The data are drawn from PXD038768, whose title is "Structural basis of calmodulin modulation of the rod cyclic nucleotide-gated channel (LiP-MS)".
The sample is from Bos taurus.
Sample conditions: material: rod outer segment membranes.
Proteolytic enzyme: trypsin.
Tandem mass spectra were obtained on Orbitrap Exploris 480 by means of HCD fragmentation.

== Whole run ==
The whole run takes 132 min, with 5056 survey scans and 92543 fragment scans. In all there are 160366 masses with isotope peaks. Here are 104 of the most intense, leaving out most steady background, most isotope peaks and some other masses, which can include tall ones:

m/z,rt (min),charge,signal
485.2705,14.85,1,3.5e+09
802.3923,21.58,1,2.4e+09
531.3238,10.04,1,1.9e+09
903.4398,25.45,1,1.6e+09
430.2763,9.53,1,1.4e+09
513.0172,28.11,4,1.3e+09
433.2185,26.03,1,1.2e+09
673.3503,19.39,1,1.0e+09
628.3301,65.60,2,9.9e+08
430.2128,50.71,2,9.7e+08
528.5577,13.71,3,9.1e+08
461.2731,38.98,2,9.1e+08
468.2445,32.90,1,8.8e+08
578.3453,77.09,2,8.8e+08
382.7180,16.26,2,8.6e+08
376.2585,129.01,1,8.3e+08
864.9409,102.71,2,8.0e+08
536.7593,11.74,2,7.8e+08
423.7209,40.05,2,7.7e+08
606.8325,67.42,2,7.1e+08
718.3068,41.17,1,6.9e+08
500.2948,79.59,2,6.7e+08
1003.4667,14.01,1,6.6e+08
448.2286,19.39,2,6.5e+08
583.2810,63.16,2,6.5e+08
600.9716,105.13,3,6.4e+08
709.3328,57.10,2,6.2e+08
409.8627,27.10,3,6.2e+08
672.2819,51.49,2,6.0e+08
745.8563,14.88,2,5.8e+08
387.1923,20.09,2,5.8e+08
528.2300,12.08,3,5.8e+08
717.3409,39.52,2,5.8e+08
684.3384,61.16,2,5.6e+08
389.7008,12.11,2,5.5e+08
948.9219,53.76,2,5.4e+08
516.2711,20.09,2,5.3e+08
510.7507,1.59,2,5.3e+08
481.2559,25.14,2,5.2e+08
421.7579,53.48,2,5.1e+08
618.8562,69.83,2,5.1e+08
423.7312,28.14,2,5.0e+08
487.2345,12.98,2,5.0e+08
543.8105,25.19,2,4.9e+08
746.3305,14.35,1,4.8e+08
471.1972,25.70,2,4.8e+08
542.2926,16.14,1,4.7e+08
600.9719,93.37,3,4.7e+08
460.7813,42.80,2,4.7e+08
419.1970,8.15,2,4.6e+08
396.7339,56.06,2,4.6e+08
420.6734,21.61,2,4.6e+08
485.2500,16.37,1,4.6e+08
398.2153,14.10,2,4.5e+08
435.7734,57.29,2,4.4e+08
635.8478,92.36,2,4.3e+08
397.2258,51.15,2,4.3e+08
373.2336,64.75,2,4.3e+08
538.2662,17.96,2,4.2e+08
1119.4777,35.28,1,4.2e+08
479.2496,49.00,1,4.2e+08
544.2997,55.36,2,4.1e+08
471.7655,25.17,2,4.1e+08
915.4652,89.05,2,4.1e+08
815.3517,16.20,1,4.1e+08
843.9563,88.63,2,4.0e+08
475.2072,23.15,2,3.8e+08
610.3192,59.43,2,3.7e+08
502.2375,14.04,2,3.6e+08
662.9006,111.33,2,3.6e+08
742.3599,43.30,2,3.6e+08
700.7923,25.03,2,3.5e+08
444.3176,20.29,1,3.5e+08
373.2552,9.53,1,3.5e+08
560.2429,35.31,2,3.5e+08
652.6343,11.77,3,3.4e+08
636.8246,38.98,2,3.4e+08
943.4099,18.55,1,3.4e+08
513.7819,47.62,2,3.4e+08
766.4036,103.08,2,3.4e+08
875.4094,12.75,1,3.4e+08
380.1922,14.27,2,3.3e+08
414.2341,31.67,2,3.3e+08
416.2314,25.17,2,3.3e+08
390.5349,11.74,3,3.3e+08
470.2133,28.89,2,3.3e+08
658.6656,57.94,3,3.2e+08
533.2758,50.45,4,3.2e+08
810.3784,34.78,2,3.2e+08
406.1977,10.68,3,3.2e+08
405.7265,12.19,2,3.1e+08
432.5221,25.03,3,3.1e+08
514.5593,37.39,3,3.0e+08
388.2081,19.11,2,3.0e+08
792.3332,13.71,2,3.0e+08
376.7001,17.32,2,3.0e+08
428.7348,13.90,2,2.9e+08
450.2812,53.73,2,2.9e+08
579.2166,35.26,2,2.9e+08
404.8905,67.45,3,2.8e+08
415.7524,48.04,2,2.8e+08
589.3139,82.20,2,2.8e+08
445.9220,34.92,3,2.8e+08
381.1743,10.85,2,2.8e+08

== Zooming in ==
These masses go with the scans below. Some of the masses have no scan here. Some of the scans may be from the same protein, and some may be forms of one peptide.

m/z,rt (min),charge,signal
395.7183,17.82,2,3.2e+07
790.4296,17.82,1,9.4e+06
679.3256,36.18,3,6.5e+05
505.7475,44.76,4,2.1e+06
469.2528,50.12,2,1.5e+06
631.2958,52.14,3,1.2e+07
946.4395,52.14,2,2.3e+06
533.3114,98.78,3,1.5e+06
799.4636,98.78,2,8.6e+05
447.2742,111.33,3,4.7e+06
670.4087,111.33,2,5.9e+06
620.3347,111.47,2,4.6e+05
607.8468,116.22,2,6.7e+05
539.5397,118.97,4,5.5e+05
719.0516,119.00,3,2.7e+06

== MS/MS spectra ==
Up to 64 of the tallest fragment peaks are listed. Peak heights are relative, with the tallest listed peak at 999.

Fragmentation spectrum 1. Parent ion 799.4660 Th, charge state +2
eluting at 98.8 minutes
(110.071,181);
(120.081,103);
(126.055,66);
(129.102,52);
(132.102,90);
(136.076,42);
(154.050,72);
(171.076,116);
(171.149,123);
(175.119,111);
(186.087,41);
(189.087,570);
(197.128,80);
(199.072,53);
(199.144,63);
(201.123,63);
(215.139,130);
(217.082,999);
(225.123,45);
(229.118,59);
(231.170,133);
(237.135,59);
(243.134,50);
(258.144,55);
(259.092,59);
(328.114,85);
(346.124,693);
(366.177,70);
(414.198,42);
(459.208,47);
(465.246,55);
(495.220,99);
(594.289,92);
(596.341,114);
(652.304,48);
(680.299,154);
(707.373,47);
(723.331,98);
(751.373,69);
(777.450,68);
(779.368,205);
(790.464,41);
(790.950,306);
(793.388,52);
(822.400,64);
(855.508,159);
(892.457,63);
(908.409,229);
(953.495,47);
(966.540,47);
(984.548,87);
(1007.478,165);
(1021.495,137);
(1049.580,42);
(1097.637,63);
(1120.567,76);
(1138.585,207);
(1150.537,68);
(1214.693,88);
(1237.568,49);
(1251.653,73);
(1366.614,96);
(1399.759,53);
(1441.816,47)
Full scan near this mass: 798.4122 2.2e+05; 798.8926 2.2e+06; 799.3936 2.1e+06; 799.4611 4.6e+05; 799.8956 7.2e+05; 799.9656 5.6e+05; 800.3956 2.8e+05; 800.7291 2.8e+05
Best match: RNLPFTPILASVNR
Estimated confidence: 60%
Lower-ranked matches: nothing close
From: Choline transporter-like protein (SLC44A1, A0AAA9T4C9), if the peptide is right
Peaks accounted for:
790.95: precursor-NH3 2+
175.12: y1
120.08: F immonium
1214.69: y11
1441.82: y13
790.46: precursor-H2O 2+

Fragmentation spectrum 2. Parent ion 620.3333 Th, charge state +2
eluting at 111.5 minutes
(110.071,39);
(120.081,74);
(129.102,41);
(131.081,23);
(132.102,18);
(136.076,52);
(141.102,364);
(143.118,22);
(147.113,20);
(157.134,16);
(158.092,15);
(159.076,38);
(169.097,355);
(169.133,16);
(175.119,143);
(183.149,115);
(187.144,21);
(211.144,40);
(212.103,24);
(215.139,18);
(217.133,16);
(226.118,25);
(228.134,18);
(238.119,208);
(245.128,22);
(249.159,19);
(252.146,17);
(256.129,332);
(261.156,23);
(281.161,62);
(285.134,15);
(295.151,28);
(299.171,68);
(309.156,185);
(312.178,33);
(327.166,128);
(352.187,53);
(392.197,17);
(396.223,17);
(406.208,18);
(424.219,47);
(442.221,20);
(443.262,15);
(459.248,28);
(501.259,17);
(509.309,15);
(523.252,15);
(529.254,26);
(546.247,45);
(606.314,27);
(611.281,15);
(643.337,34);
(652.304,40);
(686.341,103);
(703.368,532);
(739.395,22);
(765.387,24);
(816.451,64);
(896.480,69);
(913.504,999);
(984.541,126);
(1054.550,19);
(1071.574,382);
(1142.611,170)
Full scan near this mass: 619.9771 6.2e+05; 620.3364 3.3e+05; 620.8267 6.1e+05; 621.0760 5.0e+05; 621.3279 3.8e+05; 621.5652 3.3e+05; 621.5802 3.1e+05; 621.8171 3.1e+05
Best match: PASAPIPFFHR
Estimated confidence: 99%
Lower-ranked matches: nothing close
From: Choline transporter-like protein (SLC44A1, A0AAA9T4C9)
Peaks accounted for:
913.50: y7
703.37: y5
1071.57: y9
141.10: a2
169.10: b2
256.13: b3
238.12: b3-H2O
309.16: b4-H2O
1142.61: y10
175.12: y1
327.17: b4
984.54: y8
183.15: internal-PI-CO
686.34: y5-NH3
120.08: F immonium
896.48: y7-NH3
299.17: a4
816.45: y6
352.19: y5 2+
424.22: b5
211.14: internal-PI
110.07: H immonium
159.08: internal-AS
312.18: y2
295.15: y2-NH3
459.25: y3
606.31: y4
529.25: internal-PFFH
131.08: internal-AS-CO
245.13: internal-PF
739.40: internal-PIPFFH
442.22: y3-NH3
1054.55: y9-NH3
228.13: a3
406.21: b5-H2O
392.20: internal-PFF
396.22: a5
217.13: internal-PF-CO
158.09: y1-NH3
285.13: internal-FH

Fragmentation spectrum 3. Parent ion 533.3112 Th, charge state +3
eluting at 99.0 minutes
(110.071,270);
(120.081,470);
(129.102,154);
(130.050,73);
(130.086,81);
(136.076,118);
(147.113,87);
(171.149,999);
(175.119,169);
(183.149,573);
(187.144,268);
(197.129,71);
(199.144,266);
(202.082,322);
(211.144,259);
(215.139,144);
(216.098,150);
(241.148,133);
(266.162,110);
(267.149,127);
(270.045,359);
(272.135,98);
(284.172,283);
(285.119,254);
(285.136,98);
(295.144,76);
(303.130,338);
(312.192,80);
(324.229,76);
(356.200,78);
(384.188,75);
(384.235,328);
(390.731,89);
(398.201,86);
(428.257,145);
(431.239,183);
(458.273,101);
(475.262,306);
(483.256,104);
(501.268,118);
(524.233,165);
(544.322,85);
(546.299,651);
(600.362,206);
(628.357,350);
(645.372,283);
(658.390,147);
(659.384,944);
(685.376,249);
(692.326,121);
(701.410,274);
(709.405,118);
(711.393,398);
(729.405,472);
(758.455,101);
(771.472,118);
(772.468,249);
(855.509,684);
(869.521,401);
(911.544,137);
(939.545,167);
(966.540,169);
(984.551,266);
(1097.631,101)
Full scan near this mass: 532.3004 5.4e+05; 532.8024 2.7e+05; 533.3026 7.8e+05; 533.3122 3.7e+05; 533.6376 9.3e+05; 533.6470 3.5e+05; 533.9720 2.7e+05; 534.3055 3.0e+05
Best match: RNLPFTPILASVNR
Estimated confidence: 99%
Lower-ranked matches: nothing close
From: Choline transporter-like protein (SLC44A1, A0AAA9T4C9)
Peaks accounted for:
659.38: y6
546.30: y5
729.41: b6
120.08: F immonium
869.52: y8
711.39: b6-H2O
628.36: b5
384.24: b3
475.26: y4
701.41: a6
772.47: y7
600.36: a5
175.12: y1
939.55: b8
911.54: a8
241.15: b4 2+
272.14: y2-NH3
312.19: internal-TPI
356.20: b6-H2O 2+
324.23: internal-PIL
Likely interfering peptide: VVSNTIEPLTLFHK [z=3] - y1 147.11, b2 199.14, y2 284.17, y3 431.24, b5 501.27, y4 544.32, y5 645.37, y6 758.46, y7 855.51, y8 984.55, y9 1097.63

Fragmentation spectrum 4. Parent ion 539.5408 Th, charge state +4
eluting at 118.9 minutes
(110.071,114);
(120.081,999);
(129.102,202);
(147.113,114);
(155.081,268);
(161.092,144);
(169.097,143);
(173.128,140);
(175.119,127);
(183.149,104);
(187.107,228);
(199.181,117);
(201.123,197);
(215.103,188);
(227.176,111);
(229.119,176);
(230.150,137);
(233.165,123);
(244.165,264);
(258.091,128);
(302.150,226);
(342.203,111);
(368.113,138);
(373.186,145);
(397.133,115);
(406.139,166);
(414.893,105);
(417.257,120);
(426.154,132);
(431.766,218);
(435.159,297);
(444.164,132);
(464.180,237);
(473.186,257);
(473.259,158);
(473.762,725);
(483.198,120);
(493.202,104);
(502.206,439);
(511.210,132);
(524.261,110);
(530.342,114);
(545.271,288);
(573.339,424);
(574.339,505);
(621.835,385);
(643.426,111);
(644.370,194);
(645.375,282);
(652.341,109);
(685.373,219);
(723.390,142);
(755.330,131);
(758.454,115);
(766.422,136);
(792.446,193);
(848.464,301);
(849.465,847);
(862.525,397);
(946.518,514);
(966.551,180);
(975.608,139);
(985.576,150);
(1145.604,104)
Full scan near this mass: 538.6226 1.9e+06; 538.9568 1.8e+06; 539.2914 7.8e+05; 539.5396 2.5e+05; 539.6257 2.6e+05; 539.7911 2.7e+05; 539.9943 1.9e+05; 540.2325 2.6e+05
Best match: KYVFFLDPC[Carbamidomethyl]NLDLINRK
Estimated confidence: 99%
Lower-ranked matches: nothing close
From: Choline transporter-like protein (SLC44A1, A0AAA9T4C9)
Peaks accounted for:
120.08: F immonium
621.84: y10 2+
685.37: b5
129.10: y1-H2O
985.58: y8
417.26: y3
758.45: y6
147.11: y1
530.34: y4
643.43: y5
414.89: y10 3+
1145.60: y9

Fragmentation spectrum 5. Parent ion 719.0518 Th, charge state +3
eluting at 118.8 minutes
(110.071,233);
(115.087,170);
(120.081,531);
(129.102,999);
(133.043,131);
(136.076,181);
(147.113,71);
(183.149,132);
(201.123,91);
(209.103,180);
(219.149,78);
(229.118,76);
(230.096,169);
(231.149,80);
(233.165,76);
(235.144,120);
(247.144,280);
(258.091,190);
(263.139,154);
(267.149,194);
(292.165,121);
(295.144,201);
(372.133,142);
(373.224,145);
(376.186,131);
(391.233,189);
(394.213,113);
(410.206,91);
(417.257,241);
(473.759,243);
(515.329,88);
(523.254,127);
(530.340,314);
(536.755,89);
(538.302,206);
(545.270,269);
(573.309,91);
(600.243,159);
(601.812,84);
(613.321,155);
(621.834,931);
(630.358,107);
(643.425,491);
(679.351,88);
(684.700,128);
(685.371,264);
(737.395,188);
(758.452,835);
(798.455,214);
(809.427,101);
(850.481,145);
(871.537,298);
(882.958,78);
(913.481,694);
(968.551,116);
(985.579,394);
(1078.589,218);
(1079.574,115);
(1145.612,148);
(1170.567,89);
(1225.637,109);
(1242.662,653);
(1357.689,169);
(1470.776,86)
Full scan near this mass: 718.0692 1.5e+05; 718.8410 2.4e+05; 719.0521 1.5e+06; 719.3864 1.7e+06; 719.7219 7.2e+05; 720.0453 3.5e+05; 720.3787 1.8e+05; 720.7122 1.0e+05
The same neutral mass as scan 4, in a different charge state and at about the same time. The peaks in common include that scan's y1, y3, y4, y5, y6, y8, y9 and y10 2+.
Best match: KYVFFLDPC[Carbamidomethyl]NLDLINRK
Estimated confidence: 99%
Lower-ranked matches: nothing close
From: Choline transporter-like protein (SLC44A1, A0AAA9T4C9)
Peaks accounted for:
129.10: y1-H2O
621.83: y10 2+
758.45: y6
913.48: b7
1242.66: y10
120.08: F immonium
643.43: y5
985.58: y8
530.34: y4
871.54: y7
247.14: internal-VF
685.37: b5
417.26: y3
798.46: b6
538.30: b4
295.14: internal-FF
267.15: internal-FF-CO
258.09: internal-PC[Carbamidomethyl]
391.23: b3
136.08: Y immonium
1357.69: y11
230.10: internal-PC[Carbamidomethyl]-CO
600.24: internal-PC[Carbamidomethyl]NLD
613.32: y10-NH3 2+
263.14: internal-YV
1145.61: y9
373.22: b3-H2O
372.13: internal-PC[Carbamidomethyl]N
133.04: C(cam) immonium
376.19: internal-FLD
523.25: internal-FFLD
292.17: b2
235.14: internal-YV-CO
968.55: y8-NH3
394.21: internal-VFF
1225.64: y10-NH3
809.43: y13 2+
573.31: y9 2+
410.21: internal-YVF
201.12: internal-LD-CO
1170.57: b9
679.35: y11 2+
1470.78: y12
219.15: internal-VF-CO
882.96: y14 2+
229.12: internal-LD
147.11: y1

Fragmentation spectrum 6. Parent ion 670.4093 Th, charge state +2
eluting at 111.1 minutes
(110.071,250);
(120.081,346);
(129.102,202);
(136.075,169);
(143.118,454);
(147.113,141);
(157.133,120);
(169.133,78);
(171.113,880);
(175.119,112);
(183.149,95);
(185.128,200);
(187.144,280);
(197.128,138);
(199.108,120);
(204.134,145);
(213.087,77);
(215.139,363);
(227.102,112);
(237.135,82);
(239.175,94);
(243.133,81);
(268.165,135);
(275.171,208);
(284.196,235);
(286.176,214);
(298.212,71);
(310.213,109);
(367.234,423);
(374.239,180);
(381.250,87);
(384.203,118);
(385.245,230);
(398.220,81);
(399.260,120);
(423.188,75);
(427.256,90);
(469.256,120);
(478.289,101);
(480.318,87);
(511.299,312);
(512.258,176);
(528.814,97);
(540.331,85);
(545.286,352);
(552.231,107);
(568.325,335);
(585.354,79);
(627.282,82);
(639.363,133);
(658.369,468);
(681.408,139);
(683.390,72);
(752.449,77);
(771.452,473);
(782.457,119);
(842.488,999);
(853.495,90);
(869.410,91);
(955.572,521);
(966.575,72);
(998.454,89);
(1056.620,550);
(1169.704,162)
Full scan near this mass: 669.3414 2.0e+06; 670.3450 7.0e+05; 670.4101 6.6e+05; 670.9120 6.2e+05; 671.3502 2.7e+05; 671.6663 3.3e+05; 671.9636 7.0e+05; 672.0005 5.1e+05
Best match: VALTIALFHVAGK
Estimated confidence: 99%
Lower-ranked matches: nothing close
From: Choline transporter-like protein (SLC44A1, A0AAA9T4C9)
Peaks accounted for:
842.49: y8
171.11: b2
1056.62: y10
955.57: y9
771.45: y7
658.37: y6
143.12: a2
367.23: b4-H2O
215.14: internal-LT
120.08: F immonium
511.30: y5
187.14: internal-LT-CO
110.07: H immonium
284.20: b3
385.25: b4
286.18: internal-ALT
275.17: y3
129.10: y1-H2O
185.13: internal-AL
374.24: y4
1169.70: y11
204.13: y2
147.11: y1
197.13: internal-LT-H2O
268.17: internal-ALT-H2O
157.13: internal-AL-CO
399.26: internal-ALTI
469.26: internal-ALFH
384.20: internal-FHV
478.29: y9 2+
528.81: y10 2+
480.32: b5-H2O
237.14: internal-HV
398.22: internal-LFH
585.35: y11 2+
966.58: b9
298.21: internal-IAL

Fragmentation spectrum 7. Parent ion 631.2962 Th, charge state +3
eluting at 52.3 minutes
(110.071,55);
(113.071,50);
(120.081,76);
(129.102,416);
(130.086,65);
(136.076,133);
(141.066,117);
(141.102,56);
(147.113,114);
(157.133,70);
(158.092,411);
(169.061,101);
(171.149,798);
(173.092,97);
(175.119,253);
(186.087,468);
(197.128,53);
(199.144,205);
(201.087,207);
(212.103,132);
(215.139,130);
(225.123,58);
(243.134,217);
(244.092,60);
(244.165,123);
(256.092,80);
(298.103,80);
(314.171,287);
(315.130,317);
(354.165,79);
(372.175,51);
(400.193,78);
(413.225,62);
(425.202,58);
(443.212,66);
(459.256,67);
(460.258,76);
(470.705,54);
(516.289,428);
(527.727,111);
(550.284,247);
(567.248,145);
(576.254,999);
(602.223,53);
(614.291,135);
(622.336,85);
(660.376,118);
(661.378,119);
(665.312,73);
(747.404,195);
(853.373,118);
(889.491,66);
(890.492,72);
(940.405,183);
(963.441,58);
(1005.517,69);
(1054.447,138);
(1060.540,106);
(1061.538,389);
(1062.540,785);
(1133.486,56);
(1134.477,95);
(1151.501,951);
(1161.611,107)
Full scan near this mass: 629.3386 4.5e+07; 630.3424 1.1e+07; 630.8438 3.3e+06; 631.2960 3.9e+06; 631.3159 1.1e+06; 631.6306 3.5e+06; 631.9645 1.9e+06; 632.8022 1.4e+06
Best match: NAELEAIPNSGMDHTHR
Estimated confidence: 99%
Lower-ranked matches: nothing close
From: Choline transporter-like protein (SLC44A1, A0AAA9T4C9)
Peaks accounted for:
576.25: y10 2+
1151.50: y10
186.09: b2
158.09: a2
315.13: b3
314.17: internal-AEL
175.12: y1
550.28: y4
243.13: internal-EL
201.09: internal-AE
940.41: y8
567.25: y10-H2O 2+
1054.45: y9
212.10: internal-PN
215.14: internal-EL-CO
853.37: y7
527.73: y9 2+
169.06: b2-NH3
173.09: internal-AE-CO
1134.48: y10-NH3
298.10: b3-NH3
354.17: internal-ELE-H2O
665.31: y5
443.21: internal-AELE
413.23: y3
225.12: internal-EL-H2O
1133.49: y10-H2O
110.07: H immonium
470.71: y8 2+
602.22: internal-PNSGMD
372.18: internal-ELE

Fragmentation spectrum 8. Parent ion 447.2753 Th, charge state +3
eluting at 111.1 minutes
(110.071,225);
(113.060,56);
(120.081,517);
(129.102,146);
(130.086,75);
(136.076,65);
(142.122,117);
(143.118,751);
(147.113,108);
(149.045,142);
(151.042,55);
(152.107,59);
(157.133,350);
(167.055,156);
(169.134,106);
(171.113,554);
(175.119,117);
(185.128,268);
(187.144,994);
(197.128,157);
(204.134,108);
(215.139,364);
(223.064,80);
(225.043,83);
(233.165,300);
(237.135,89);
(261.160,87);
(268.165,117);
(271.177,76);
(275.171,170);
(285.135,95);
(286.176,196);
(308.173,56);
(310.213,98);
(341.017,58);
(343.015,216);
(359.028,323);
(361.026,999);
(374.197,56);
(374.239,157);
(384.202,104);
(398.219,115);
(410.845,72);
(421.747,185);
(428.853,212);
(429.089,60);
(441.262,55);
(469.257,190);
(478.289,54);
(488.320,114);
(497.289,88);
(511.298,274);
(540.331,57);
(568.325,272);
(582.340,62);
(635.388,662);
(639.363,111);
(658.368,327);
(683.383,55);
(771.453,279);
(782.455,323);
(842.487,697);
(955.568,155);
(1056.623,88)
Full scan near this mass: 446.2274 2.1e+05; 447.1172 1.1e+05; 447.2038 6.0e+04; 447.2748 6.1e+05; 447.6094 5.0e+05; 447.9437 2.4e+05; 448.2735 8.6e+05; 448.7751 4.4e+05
Same neutral mass as scan 6, in a different charge state and at about the same time. The peaks in common include that scan's y4, y5, y6, y7, y8, y9, y9 2+ and y10.
Best match: VALTIALFHVAGK
Estimated confidence: 99%
Lower-ranked matches: nothing close
From: Choline transporter-like protein (SLC44A1, A0AAA9T4C9)
Peaks accounted for:
143.12: a2
842.49: y8
171.11: b2
120.08: F immonium
658.37: y6
771.45: y7
511.30: y5
110.07: H immonium
286.18: internal-ALT
469.26: internal-ALFH
421.75: y8 2+
275.17: y3
374.24: y4
955.57: y9
129.10: y1-H2O
268.17: internal-ALT-H2O
398.22: internal-LFH
204.13: y2
147.11: y1
384.20: internal-FHV
497.29: internal-LFHV
1056.62: y10
130.09: y1-NH3
308.17: internal-HVA
478.29: y9 2+

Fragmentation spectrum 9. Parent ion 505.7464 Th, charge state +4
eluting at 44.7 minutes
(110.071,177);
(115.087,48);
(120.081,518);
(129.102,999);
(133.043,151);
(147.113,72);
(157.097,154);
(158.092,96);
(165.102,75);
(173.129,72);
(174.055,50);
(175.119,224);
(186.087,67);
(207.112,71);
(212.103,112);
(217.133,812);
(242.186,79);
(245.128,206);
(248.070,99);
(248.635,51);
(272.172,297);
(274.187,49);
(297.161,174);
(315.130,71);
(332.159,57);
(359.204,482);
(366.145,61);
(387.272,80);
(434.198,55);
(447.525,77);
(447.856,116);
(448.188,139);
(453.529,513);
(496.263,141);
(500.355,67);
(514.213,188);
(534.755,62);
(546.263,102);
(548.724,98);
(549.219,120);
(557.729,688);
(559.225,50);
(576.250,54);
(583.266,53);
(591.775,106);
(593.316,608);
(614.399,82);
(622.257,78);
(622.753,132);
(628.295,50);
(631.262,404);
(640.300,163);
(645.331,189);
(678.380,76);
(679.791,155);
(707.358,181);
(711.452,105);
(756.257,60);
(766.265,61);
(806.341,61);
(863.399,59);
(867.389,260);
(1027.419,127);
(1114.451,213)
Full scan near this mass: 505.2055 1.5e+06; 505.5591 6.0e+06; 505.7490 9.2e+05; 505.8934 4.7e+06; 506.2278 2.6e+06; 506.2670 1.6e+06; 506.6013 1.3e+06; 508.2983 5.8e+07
Relative to scan 7, this peptide measures about 128.09 Da heavier. Recurring here: scan 7's b2 and b3. Moved by the same mass, divided by the ion's charge: that scan's y4 to 678.38 (y5 here), y8 2+ to 534.76 (y9 2+ here), y9 2+ to 591.78 (y10 2+ here), y10 2+ to 640.30 (y11 2+ here).
Best match: NAELEAIPNSGMDHTHRK
Estimated confidence: 90%
Lower-ranked matches: nothing close
From: Choline transporter-like protein (SLC44A1, A0AAA9T4C9)
Peaks accounted for:
129.10: y1-H2O
110.07: H immonium
640.30: y11 2+
591.78: y10 2+
158.09: a2
678.38: y5
147.11: y1
315.13: b3
186.09: b2
534.76: y9 2+
583.27: y10-NH3 2+
628.30: b6

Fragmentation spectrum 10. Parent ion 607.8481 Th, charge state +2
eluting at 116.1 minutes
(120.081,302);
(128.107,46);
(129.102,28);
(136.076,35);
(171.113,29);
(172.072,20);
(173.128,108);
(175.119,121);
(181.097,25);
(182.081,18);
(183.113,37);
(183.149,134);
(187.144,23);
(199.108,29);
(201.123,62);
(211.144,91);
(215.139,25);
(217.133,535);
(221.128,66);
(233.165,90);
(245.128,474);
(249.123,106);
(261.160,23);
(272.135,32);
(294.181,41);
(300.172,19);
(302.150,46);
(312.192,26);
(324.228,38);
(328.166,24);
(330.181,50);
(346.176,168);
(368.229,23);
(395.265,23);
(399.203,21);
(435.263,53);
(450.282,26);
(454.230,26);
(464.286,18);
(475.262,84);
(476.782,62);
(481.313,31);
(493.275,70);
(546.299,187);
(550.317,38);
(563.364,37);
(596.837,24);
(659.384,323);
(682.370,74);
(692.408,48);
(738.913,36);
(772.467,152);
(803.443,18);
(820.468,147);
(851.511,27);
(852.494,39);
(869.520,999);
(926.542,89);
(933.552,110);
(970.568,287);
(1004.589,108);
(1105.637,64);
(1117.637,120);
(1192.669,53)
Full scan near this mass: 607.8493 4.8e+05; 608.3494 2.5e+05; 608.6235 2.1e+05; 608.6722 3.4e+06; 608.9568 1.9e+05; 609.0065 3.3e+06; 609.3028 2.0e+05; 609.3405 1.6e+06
Compared with scan 3, the neutral mass is about 383.23 Da lighter. Recurring here: that scan's y1, y4, y5, y6, y7 and y8. Moved by the same mass: scan 3's b5 to 245.13 (b2 here), b6 to 346.18 (b3 here).
Best match: PFTPILASVNR
Estimated confidence: 99%
Lower-ranked matches: nothing close
From: Choline transporter-like protein (SLC44A1, A0AAA9T4C9)
Peaks accounted for:
869.52: y8
217.13: a2
245.13: b2
659.38: y6
120.08: F immonium
970.57: y9
546.30: y5
346.18: b3
772.47: y7
183.15: internal-PI-CO
175.12: y1
1117.64: y10
249.12: internal-FT
211.14: internal-PI
926.54: b9
475.26: y4
221.13: internal-FT-CO
476.78: y9-H2O 2+
435.26: y8 2+
294.18: internal-TPI-H2O
852.49: y8-NH3
550.32: y10-H2O 2+
324.23: internal-PIL
272.14: y2-NH3
199.11: internal-TP
171.11: internal-TP-CO
851.51: y8-H2O
312.19: internal-TPI
181.10: internal-TP-H2O
328.17: b3-H2O
395.27: internal-PILA

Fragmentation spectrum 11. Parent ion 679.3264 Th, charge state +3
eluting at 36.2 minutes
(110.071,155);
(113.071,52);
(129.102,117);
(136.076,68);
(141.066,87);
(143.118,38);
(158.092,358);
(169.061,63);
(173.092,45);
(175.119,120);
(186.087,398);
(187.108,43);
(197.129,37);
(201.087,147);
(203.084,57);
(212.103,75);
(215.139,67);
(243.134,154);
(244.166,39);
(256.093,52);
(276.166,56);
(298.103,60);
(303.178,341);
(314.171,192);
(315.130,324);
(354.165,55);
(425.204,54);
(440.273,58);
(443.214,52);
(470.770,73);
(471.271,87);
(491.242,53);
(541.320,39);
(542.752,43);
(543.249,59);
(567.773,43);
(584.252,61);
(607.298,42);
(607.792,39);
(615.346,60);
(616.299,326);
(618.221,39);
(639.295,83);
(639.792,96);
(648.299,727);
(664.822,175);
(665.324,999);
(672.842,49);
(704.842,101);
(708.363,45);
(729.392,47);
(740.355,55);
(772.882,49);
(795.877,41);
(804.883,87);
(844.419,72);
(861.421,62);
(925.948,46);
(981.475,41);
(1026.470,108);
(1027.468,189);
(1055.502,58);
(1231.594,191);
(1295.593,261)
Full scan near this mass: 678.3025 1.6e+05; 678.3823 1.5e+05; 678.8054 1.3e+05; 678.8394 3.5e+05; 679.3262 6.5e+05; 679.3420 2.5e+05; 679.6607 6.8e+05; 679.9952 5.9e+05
Against scan 9, this peptide measures about 16.00 Da heavier. The peaks in common include that scan's b2 and b3. Shifted by that mass, divided by the ion's charge: scan 9's y9 2+ to 542.75, y11 2+ to 648.30.
Best match: NAELEAIPNSGM[Oxidation]DHTHRK
Estimated confidence: 98%
Lower-ranked matches: nothing close
From: Choline transporter-like protein (SLC44A1, A0AAA9T4C9)
Peaks accounted for:
648.30: y11 2+
186.09: b2
158.09: a2
616.30: y11-CH4SO 2+
315.13: b3
1295.59: y11
314.17: internal-AEL
1231.59: y11-CH4SO
110.07: H immonium
129.10: y1-H2O
704.84: y12 2+
639.79: y11-NH3 2+
804.88: y14 2+
639.30: y11-H2O 2+
169.06: b2-NH3
861.42: y15 2+
298.10: b3-NH3
440.27: y3
740.36: y13 2+
443.21: internal-AELE
672.84: y12-CH4SO 2+
772.88: y14-CH4SO 2+
925.95: y16 2+
708.36: y13-CH4SO 2+
542.75: y9 2+
795.88: y14-H2O 2+
541.32: y4
618.22: internal-PNSGM[Oxidation]D

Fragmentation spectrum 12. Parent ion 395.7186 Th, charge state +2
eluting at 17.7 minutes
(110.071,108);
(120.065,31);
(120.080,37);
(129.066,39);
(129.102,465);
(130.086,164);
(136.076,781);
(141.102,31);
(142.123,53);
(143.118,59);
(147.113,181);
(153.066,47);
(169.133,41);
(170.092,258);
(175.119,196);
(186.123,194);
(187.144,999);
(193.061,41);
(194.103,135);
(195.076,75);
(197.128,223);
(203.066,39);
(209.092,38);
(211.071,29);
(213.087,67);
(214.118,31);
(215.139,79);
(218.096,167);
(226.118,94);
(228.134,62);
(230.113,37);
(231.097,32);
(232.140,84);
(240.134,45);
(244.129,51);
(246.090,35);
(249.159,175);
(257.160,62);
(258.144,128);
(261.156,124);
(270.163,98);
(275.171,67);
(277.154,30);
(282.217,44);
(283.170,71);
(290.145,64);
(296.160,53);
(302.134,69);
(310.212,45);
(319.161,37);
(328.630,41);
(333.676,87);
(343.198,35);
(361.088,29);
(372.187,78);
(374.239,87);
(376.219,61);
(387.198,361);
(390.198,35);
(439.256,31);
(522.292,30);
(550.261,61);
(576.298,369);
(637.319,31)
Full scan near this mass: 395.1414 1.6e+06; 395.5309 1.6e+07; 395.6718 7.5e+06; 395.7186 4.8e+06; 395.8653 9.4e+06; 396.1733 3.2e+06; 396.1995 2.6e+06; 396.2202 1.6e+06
Best match: TISDVQK
Estimated confidence: 85%
Lower-ranked matches: nothing close
From: Choline transporter-like protein (SLC44A1, A0AAA9T4C9)
Peaks accounted for:
187.14: a2
129.10: y1-H2O
576.30: y5
197.13: b2-H2O
147.11: y1
130.09: y1-NH3
258.14: y2-NH3
374.24: y3
215.14: b2
302.13: internal-SDV
275.17: y2
257.16: y2-H2O

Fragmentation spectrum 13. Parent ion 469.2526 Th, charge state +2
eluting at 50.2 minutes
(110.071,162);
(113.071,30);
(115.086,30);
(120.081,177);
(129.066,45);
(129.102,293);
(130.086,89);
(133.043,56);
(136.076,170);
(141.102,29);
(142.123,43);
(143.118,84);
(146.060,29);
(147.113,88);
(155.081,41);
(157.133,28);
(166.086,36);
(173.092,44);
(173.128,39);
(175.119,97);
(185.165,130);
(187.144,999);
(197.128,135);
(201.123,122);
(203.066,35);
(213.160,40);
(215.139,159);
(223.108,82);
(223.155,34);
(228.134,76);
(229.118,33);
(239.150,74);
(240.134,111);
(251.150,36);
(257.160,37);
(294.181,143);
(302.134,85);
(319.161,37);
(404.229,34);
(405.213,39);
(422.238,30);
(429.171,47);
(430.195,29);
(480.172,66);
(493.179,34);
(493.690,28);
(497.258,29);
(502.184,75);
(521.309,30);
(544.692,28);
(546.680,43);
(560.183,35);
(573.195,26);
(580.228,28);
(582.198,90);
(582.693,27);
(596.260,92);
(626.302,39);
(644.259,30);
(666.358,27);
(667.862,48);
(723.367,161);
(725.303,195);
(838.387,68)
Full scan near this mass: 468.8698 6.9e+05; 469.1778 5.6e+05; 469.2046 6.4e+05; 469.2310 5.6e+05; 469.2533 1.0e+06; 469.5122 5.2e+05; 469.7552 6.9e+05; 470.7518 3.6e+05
Compared with scan 12, this peptide measures about 147.07 Da heavier. Recurring here: scan 12's b2. Shifted by that mass: that scan's y1 to 294.18 (y2 here), y2 to 422.24 (y3 here), y3 to 521.31 (y4 here), y5 to 723.37 (y6 here).
Best match: TISDVQKF
Estimated confidence: 99%
Lower-ranked matches: nothing close
From: Choline transporter-like protein (SLC44A1, A0AAA9T4C9)
Peaks accounted for:
187.14: a2
120.08: F immonium
723.37: y6
215.14: b2
294.18: y2
197.13: b2-H2O
302.13: internal-SDV
405.21: y3-NH3
166.09: y1
404.23: y3-H2O
422.24: y3
521.31: y4
430.20: internal-SDVQ

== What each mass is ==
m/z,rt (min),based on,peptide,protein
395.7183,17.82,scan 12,TISDVQK,SLC44A1
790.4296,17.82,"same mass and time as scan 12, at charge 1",TISDVQK,SLC44A1
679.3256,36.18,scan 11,NAELEAIPNSGM[Oxidation]DHTHRK,SLC44A1
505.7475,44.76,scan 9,NAELEAIPNSGMDHTHRK,SLC44A1
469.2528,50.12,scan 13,TISDVQKF,SLC44A1
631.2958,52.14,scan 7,NAELEAIPNSGMDHTHR,SLC44A1
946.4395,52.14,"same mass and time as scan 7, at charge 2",NAELEAIPNSGMDHTHR,SLC44A1
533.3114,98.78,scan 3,RNLPFTPILASVNR,SLC44A1
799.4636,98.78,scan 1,RNLPFTPILASVNR (uncertain),"SLC44A1, if the peptide is right"
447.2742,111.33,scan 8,VALTIALFHVAGK,SLC44A1
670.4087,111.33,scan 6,VALTIALFHVAGK,SLC44A1
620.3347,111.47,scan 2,PASAPIPFFHR,SLC44A1
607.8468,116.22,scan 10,PFTPILASVNR,SLC44A1
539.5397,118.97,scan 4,KYVFFLDPC[Carbamidomethyl]NLDLINRK,SLC44A1
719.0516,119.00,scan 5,KYVFFLDPC[Carbamidomethyl]NLDLINRK,SLC44A1

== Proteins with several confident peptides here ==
- Scans 2, 3, 4, 5, 6, 7, 8, 9, 10, 11, 12 and 13: 9 peptides of Choline transporter-like protein (SLC44A1, A0AAA9T4C9). These scans cover residues 99-132, 150-157, 190-200, 339-351 and 446-459 of its 682 residues. Scan 1 may belong here too.